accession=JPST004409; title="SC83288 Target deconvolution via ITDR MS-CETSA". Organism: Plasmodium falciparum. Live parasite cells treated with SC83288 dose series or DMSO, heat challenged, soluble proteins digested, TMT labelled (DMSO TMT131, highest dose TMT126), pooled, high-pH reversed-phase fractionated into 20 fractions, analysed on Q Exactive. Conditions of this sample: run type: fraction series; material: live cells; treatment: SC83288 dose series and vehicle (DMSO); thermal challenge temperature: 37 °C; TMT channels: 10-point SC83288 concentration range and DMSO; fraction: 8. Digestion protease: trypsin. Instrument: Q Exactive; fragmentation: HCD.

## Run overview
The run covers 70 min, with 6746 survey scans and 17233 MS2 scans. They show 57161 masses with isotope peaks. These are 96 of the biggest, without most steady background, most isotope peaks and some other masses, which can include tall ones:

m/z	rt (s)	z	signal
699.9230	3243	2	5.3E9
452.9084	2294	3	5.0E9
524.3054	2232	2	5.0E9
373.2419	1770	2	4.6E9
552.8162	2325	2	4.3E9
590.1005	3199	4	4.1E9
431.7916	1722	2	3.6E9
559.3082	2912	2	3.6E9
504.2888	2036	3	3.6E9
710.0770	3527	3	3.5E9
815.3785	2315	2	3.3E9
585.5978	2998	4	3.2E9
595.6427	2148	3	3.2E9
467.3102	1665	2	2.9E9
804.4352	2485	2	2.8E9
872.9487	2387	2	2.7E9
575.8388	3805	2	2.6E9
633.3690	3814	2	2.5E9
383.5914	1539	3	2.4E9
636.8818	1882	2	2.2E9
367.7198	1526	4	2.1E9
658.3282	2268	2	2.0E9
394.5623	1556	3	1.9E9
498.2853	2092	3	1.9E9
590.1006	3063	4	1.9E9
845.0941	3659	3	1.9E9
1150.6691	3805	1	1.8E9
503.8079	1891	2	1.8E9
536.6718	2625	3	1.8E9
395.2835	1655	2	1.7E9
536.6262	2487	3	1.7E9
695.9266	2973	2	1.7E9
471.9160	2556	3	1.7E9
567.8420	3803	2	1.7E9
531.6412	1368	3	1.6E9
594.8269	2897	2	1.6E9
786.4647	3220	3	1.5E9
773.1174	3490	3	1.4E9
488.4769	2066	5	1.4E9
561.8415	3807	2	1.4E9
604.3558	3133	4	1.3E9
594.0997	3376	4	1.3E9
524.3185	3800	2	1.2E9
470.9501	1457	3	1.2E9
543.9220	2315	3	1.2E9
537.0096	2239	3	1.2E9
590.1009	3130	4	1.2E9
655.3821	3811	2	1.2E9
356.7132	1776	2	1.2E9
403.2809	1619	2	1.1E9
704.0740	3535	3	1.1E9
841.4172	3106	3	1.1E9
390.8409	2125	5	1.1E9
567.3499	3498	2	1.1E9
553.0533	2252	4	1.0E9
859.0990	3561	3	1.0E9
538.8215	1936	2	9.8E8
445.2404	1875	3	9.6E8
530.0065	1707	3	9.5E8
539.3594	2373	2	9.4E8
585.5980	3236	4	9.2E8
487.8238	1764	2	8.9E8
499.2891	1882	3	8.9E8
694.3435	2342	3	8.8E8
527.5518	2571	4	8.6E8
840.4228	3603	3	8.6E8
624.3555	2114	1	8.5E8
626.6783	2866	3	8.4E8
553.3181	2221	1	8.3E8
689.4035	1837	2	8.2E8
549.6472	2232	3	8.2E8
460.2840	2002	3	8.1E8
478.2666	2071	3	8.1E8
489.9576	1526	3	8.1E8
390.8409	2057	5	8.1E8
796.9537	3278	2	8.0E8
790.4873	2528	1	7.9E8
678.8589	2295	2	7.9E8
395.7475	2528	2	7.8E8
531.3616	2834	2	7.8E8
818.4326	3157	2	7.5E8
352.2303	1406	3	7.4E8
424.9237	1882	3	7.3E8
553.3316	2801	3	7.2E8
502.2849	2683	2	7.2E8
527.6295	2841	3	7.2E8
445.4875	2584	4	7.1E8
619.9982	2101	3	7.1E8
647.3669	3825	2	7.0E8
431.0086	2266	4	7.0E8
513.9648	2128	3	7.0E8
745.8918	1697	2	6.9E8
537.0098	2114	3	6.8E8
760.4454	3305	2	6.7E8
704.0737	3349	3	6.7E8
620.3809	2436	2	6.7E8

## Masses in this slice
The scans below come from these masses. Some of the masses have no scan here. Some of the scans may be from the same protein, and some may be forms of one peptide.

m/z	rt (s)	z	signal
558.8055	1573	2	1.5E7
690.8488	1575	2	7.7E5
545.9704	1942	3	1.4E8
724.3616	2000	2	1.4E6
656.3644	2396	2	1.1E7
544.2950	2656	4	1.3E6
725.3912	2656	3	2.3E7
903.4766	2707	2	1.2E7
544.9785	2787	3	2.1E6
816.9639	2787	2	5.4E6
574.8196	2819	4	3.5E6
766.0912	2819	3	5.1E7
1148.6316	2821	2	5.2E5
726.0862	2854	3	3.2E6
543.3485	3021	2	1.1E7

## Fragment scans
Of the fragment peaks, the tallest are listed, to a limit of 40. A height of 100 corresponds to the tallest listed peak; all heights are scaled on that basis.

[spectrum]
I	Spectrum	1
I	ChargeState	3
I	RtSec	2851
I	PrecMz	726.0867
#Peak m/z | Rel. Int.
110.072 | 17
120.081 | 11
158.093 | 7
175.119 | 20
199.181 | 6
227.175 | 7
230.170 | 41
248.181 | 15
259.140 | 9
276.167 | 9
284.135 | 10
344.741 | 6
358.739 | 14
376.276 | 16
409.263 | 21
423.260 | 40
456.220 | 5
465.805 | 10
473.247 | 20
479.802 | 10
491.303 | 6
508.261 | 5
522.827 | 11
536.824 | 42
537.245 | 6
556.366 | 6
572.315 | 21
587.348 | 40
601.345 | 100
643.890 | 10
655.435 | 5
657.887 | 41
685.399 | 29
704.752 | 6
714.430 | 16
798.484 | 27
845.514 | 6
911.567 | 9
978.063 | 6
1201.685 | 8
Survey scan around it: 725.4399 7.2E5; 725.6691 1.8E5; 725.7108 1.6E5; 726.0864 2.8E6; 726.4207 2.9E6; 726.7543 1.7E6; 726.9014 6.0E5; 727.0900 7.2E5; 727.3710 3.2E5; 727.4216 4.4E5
Suggested sequence: (tmt)-K(tmt)EEINEIILVGGM(ox)TR (prob. 99%)
From: Heat shock protein hsp70 homologue Pfhsp70-3 (pfhsp70-3, Q9GUX1)
Marked peaks: b6(2+) = 601.345; b5(2+) = 536.824; intact tag = 230.170; b7(2+) = 657.887; b3(2+) = 423.260; y7-CH4SO = 685.399; y8-CH4SO = 798.484; y6-CH4SO = 572.315; y5-CH4SO = 473.247; y1 = 175.119; b8(2+) = 714.430; b2(2+) = 358.739; b4(2+) = 479.802; y2-NH3 = 259.140; y9-CH4SO = 911.567; y2 = 276.167; b6 = 1201.685; y1-NH3 = 158.093; internal II = 227.175; p-CH4SO(3+) = 704.752; b3 = 845.514; y5 = 537.245; internal II-CO = 199.181

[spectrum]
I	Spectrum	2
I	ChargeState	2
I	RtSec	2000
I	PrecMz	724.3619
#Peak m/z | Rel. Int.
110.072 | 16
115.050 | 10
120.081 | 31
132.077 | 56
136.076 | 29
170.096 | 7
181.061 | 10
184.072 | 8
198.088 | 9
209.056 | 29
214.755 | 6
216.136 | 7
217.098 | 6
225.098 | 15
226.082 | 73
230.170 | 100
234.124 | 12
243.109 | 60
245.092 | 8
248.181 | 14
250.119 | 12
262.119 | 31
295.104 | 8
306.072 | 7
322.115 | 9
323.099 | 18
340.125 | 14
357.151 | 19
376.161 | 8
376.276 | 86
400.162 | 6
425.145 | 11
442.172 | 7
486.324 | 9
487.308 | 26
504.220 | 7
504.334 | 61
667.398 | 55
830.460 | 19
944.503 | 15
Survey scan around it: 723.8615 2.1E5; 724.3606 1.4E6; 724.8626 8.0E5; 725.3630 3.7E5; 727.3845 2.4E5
Suggested sequence: NQNFNYYQK(tmt) (prob. 99%)
From: RNA-binding protein musashi, putative (PF3D7_0916700, Q8I2Y5)
Marked peaks: intact tag = 230.170; y1 = 376.276; b2-NH3 = 226.082; y2 = 504.334; b2 = 243.109; y3 = 667.398; immonium F = 120.081; internal NF = 262.119; immonium Y = 136.076; y2-NH3 = 487.308; b3 = 357.151; y4 = 830.460; y5 = 944.503; b2-H2O = 225.098; b3-NH3 = 340.125; internal NF-CO = 234.124; y2-H2O = 486.324; internal NFN = 376.161; b4 = 504.220

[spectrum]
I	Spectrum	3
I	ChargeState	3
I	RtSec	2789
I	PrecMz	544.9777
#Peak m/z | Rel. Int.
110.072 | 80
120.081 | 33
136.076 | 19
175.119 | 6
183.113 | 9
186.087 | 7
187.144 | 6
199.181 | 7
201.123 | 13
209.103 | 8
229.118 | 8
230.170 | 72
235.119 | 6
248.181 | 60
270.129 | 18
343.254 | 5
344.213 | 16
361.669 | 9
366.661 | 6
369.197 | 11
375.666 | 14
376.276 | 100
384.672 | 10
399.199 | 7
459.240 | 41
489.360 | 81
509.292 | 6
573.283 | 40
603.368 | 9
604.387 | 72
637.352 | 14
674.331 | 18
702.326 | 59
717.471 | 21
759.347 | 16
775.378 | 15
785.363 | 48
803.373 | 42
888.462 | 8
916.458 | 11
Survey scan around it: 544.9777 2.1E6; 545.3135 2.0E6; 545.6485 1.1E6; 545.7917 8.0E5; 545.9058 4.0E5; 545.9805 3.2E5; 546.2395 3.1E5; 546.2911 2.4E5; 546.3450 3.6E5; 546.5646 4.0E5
Suggested sequence: (tmt)-NDNETLIDIK(tmt) (prob. 99%)
From: SUMO-activating enzyme subunit (PF3D7_1237000, Q8I553)
Marked peaks: y1 = 376.276; y2 = 489.360; intact tag = 230.170; y3 = 604.387; b4 = 702.326; b5-H2O = 785.363; b5 = 803.373; b2 = 459.240; b3 = 573.283; y4 = 717.471; a4 = 674.331; b1 = 344.213; a5 = 775.378; internal ID-CO = 201.123; b6 = 916.458; internal ID = 229.118; a6 = 888.462

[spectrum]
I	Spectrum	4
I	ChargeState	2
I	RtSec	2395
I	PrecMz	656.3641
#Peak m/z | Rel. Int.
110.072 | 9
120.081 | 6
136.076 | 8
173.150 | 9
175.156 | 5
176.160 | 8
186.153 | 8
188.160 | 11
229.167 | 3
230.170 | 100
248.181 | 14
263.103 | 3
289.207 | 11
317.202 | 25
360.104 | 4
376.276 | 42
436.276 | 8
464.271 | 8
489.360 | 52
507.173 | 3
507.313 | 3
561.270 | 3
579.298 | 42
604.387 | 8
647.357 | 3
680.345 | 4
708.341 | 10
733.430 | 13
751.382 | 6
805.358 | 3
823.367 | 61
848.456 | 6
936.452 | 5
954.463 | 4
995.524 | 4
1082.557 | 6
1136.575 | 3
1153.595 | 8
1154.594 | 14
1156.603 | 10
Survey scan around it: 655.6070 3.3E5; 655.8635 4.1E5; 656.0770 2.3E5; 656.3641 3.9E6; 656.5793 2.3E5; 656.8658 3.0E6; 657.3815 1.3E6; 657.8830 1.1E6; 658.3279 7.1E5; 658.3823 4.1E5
Suggested sequence: (tmt)-SFDEDIK(tmt) (prob. 99%)
From: DnaJ homolog subfamily C member 16 (pfj2, O77048)
Marked peaks: intact tag = 230.170; b5 = 823.367; y2 = 489.360; y1 = 376.276; b3 = 579.298; b1 = 317.202; y4 = 733.430; a1 = 289.207; b4 = 708.341; b2 = 464.271; y3 = 604.387; a2 = 436.276; immonium F = 120.081; y5 = 848.456; b6 = 936.452; a4 = 680.345; y6 = 995.524; internal DED = 360.104; b5-H2O = 805.358; p-H2O(2+) = 647.357; internal FD = 263.103; internal FDED = 507.173

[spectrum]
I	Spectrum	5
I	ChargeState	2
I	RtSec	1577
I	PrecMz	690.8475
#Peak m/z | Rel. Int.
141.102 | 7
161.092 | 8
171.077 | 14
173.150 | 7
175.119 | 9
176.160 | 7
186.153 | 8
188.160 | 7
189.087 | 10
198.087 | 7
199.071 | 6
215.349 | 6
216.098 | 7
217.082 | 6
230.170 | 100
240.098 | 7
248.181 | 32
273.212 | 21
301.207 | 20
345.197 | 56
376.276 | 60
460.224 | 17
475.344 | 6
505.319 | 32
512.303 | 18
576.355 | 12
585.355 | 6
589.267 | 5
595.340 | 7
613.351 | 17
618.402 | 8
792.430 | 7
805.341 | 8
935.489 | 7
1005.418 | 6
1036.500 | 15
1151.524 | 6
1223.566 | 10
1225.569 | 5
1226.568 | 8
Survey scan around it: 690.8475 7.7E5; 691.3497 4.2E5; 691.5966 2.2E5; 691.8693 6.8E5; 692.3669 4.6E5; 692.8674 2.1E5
Suggested sequence: (tmt)-DDESEAEK(tmt) (prob. 99%)
From: RNA-binding protein musashi, putative (PF3D7_0916700, Q8I2Y5)
Marked peaks: intact tag = 230.170; y1 = 376.276; b1 = 345.197; y2 = 505.319; b2 = 460.224; y7 = 1036.500; y3 = 576.355; b5 = 805.341; y5 = 792.430; b7 = 1005.418; b3 = 589.267

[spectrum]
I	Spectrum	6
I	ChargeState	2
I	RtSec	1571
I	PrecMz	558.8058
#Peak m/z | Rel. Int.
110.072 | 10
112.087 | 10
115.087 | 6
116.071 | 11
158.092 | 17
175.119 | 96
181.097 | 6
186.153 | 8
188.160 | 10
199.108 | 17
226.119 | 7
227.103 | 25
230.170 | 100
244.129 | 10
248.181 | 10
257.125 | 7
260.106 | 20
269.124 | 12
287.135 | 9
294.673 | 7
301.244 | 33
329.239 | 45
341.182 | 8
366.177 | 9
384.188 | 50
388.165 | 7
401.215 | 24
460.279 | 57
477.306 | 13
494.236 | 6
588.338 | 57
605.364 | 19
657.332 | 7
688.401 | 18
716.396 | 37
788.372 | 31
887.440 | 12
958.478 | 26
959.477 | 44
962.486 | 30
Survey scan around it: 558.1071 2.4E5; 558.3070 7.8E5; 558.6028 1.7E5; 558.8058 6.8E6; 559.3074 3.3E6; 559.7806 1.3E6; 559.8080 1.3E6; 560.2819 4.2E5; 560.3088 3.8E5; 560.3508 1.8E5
Suggested sequence: (tmt)-VMQQPER (prob. 95%)
From: RNA-binding protein musashi, putative (PF3D7_0916700, Q8I2Y5)
Marked peaks: intact tag = 230.170; y1 = 175.119; b3 = 588.338; b2 = 460.279; y3-NH3 = 384.188; b1 = 329.239; b4 = 716.396; a1 = 301.244; y6 = 788.372; internal PE = 227.103; y3 = 401.215; internal MQ = 260.106; a4 = 688.401; y1-NH3 = 158.092; internal PE-CO = 199.108; immonium R-NH3 = 112.087; y2-NH3 = 287.135; internal QQ = 257.125; internal MQQ = 388.165; internal QP = 226.119; y5 = 657.332

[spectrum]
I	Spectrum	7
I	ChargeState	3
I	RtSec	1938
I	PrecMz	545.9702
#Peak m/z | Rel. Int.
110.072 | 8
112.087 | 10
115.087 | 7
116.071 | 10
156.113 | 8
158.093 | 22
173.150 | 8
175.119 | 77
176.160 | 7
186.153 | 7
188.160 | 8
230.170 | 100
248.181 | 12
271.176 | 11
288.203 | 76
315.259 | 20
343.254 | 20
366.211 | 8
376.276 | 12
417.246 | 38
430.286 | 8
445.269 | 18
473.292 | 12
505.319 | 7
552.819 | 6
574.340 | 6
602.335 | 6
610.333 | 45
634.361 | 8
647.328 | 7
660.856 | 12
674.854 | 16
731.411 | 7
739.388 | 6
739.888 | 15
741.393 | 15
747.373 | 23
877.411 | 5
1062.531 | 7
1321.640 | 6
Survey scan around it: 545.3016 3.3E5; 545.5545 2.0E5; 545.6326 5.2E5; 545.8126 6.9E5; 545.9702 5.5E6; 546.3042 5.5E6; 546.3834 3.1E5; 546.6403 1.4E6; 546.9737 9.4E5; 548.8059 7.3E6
Suggested sequence: (tmt)-ISDSDK(tmt)DELR (prob. 99%)
From: Heat shock protein hsp70 homologue Pfhsp70-3 (pfhsp70-3, Q9GUX1)
Marked peaks: intact tag = 230.170; y1 = 175.119; y2 = 288.203; b7(2+) = 610.333; y3 = 417.246; b5 = 747.373; y1-NH3 = 158.093; a1 = 315.259; b1 = 343.254; y5(2+) = 445.269; b8(2+) = 674.854; internal DK(tmt) = 473.292; y2-NH3 = 271.176; immonium R-NH3 = 112.087; b2 = 430.286; y9(2+) = 647.328; internal K(tmt)DE = 602.335; b6(2+) = 552.819

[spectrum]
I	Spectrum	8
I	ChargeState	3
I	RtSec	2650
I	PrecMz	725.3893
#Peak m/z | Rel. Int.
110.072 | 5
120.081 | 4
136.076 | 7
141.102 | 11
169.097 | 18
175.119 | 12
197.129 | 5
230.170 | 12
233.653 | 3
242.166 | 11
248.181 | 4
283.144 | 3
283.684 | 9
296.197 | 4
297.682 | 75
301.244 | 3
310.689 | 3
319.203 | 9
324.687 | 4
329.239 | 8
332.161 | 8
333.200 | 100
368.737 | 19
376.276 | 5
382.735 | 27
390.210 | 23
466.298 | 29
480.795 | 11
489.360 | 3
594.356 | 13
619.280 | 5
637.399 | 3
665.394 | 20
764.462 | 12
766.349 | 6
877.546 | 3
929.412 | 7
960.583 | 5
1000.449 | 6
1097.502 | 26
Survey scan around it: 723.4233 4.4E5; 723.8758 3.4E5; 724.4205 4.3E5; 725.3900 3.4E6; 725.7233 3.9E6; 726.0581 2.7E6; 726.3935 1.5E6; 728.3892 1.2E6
Suggested sequence: (tmt)-VHQAVITVPAYFNDSQR (prob. 99%)
From: Heat shock protein hsp70 homologue Pfhsp70-3 (pfhsp70-3, Q9GUX1)
Marked peaks: b4(2+) = 333.200; b3(2+) = 297.682; b2 = 466.298; b5(2+) = 382.735; y9 = 1097.502; y3 = 390.210; b4 = 665.394; internal PA = 169.097; b3 = 594.356; y1 = 175.119; b5 = 764.462; intact tag = 230.170; internal PA-CO = 141.102; b7-H2O(2+) = 480.795; internal PAY = 332.161; b1 = 329.239; y7 = 929.412; immonium Y = 136.076; y6 = 766.349; y8 = 1000.449; immonium H = 110.072; b7-H2O = 960.583; internal VP = 197.129; y5 = 619.280; immonium F = 120.081; b4-NH3(2+) = 324.687; b6 = 877.546; a1 = 301.244; b2(2+) = 233.653; a4 = 637.399

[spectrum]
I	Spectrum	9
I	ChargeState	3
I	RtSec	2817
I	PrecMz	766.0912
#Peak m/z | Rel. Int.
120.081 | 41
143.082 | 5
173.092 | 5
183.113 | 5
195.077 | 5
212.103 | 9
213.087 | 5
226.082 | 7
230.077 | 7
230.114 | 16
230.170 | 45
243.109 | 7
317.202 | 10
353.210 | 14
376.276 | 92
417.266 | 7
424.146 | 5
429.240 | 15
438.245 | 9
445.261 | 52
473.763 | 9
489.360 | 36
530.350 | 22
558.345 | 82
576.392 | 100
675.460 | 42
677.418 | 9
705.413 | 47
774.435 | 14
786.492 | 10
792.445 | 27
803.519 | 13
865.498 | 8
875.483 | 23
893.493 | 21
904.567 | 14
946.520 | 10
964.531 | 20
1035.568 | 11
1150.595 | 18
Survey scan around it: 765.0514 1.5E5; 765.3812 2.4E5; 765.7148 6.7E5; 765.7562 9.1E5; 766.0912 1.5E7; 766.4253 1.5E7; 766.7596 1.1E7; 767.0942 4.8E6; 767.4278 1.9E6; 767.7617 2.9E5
Suggested sequence: (tmt)-SQIFSTAADNQTQVSIK(tmt) (prob. 99%)
From: Heat shock protein hsp70 homologue Pfhsp70-3 (pfhsp70-3, Q9GUX1)
Marked peaks: y3 = 576.392; y1 = 376.276; b3 = 558.345; b2 = 445.261; b4 = 705.413; intact tag = 230.170; y4 = 675.460; immonium F = 120.081; y2 = 489.360; b5 = 792.445; b6-H2O = 875.483; a3 = 530.350; b6 = 893.493; b7 = 964.531; b9 = 1150.595; internal QT = 230.114; b5-H2O = 774.435; y6 = 904.567; y5 = 803.519; b8 = 1035.568; b1 = 317.202; b7-H2O = 946.520; y5-NH3 = 786.492; a4 = 677.418; internal QT-H2O = 212.103; a6 = 865.498; internal NQ = 243.109; internal DN = 230.077; a2 = 417.266; internal AA = 143.082; internal TA = 173.092

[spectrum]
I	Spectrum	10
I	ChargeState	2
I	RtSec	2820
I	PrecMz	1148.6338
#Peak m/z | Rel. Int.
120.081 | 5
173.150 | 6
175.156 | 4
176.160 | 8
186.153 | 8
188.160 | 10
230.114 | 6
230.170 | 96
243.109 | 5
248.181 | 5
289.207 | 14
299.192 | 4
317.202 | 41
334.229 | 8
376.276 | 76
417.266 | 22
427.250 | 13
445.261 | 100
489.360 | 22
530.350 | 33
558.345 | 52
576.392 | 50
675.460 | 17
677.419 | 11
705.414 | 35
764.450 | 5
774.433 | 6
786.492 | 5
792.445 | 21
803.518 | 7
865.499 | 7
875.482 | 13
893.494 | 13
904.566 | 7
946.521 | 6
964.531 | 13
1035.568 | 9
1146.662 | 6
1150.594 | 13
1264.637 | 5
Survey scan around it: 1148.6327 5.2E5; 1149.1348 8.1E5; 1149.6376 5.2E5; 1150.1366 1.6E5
Same neutral mass as scan 9, in a different charge state and at about the same time. Recurring here: scan 9's b8, b9, y1, y2, y3, y4, y5 and y6.
Suggested sequence: (tmt)-SQIFSTAADNQTQVSIK(tmt) (prob. 99%)
From: Heat shock protein hsp70 homologue Pfhsp70-3 (pfhsp70-3, Q9GUX1)
Marked peaks: b2 = 445.261; intact tag = 230.170; y1 = 376.276; b3 = 558.345; y3 = 576.392; b1 = 317.202; b4 = 705.414; a3 = 530.350; a2 = 417.266; y2 = 489.360; b5 = 792.445; y4 = 675.460; a1 = 289.207; b6-H2O = 875.482; b6 = 893.494; b2-H2O = 427.250; b9 = 1150.594; b7 = 964.531; a4 = 677.419; b8 = 1035.568; y5 = 803.518; a6 = 865.499; y6 = 904.566; internal QT = 230.114; b7-H2O = 946.521; b5-H2O = 774.433; y8 = 1146.662; b10 = 1264.637; immonium F = 120.081; a5 = 764.450; internal NQ = 243.109; y5-NH3 = 786.492

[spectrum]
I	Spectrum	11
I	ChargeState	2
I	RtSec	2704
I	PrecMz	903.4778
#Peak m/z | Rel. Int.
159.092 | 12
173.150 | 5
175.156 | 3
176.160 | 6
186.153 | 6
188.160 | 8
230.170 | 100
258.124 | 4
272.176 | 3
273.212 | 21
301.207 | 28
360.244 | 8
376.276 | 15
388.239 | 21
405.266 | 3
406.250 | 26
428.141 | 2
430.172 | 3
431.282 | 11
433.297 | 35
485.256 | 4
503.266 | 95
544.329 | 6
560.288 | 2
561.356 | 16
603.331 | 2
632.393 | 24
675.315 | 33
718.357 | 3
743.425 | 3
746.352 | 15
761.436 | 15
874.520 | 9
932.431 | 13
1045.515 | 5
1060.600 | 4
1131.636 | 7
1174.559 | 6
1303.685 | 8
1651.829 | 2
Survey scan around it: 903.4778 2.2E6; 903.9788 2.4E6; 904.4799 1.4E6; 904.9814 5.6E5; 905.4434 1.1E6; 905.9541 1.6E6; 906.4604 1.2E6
Suggested sequence: (tmt)-ASN(deam)GDAWIEAQGK(tmt) (prob. 99%)
From: Heat shock protein hsp70 homologue Pfhsp70-3 (pfhsp70-3, Q9GUX1)
Marked peaks: intact tag = 230.170; b3 = 503.266; y2 = 433.297; b5 = 675.315; b1 = 301.207; y4 = 632.393; a1 = 273.212; b2 = 388.239; y3 = 561.356; y1 = 376.276; y5 = 761.436; b6 = 746.352; b7 = 932.431; immonium W = 159.092; y6 = 874.520; a2 = 360.244; y10 = 1303.685; y8 = 1131.636; y3-NH3 = 544.329; b9 = 1174.559; b8 = 1045.515; b3-H2O = 485.256; y7 = 1060.600; internal AW = 258.124; y5-H2O = 743.425; internal GDAW = 430.172; a6 = 718.357; b4 = 560.288

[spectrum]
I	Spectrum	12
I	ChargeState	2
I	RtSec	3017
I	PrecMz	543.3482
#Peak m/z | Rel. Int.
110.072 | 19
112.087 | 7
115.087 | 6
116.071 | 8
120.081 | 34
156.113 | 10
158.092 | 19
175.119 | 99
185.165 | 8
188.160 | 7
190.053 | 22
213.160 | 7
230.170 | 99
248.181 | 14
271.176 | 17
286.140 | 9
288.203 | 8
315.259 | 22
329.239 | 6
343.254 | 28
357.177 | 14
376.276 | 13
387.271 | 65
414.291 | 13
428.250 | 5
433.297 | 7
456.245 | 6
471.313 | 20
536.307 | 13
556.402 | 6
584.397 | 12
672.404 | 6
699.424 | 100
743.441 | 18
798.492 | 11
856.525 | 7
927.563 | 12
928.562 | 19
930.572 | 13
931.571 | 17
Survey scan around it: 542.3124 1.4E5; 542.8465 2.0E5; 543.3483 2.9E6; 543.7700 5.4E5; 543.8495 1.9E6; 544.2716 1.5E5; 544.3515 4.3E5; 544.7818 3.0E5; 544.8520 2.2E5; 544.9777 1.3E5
Suggested sequence: (tmt)-IAGLDVLR (prob. 99%)
From: Heat shock protein hsp70 homologue Pfhsp70-3 (pfhsp70-3, Q9GUX1)
Marked peaks: b5 = 699.424; intact tag = 230.170; y1 = 175.119; y3 = 387.271; b1 = 343.254; a1 = 315.259; b3 = 471.313; y1-NH3 = 158.092; y7 = 743.441; y2-NH3 = 271.176; internal AGLD = 357.177; b2 = 414.291; b4 = 584.397; b6 = 798.492; internal GLD = 286.140; internal VL-CO = 185.165; y2 = 288.203; internal VL = 213.160; immonium R-NH3 = 112.087; y6 = 672.404; a4 = 556.402

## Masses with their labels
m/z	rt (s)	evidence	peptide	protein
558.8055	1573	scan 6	(tmt)-VMQQPER	RNA-binding protein musashi, putative (Q8I2Y5)
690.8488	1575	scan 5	(tmt)-DDESEAEK(tmt)	RNA-binding protein musashi, putative (Q8I2Y5)
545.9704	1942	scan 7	(tmt)-ISDSDK(tmt)DELR	pfhsp70-3
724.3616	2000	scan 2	NQNFNYYQK(tmt)	RNA-binding protein musashi, putative (Q8I2Y5)
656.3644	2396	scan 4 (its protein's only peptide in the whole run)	(tmt)-SFDEDIK(tmt)	pfj2 (rests on one peptide)
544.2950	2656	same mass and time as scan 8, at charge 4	(tmt)-VHQAVITVPAYFNDSQR	pfhsp70-3
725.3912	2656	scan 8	(tmt)-VHQAVITVPAYFNDSQR	pfhsp70-3
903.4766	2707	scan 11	(tmt)-ASN(deam)GDAWIEAQGK(tmt)	pfhsp70-3
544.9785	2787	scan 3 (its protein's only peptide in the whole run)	(tmt)-NDNETLIDIK(tmt)	SUMO-activating enzyme subunit (Q8I553) (rests on one peptide)
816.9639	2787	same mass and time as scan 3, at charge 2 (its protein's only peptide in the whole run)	(tmt)-NDNETLIDIK(tmt)	SUMO-activating enzyme subunit (Q8I553) (rests on one peptide)
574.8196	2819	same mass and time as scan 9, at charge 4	(tmt)-SQIFSTAADNQTQVSIK(tmt)	pfhsp70-3
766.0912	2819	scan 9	(tmt)-SQIFSTAADNQTQVSIK(tmt)	pfhsp70-3
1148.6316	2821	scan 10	(tmt)-SQIFSTAADNQTQVSIK(tmt)	pfhsp70-3
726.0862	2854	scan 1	(tmt)-K(tmt)EEINEIILVGGM(ox)TR	pfhsp70-3
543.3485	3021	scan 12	(tmt)-IAGLDVLR	pfhsp70-3

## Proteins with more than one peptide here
- Scans 1, 7, 8, 9, 10, 11 and 12: 6 peptides of Heat shock protein hsp70 homologue Pfhsp70-3 (pfhsp70-3, Q9GUX1). These scans cover residues 120-132, 159-175, 184-191, 350-364, 442-458 and 576-585 of its 648 residues.
- Scans 2, 5 and 6: 3 peptides of RNA-binding protein musashi, putative (PF3D7_0916700, Q8I2Y5). These scans cover residues 92-99, 280-286 and 316-324 of its 388 residues.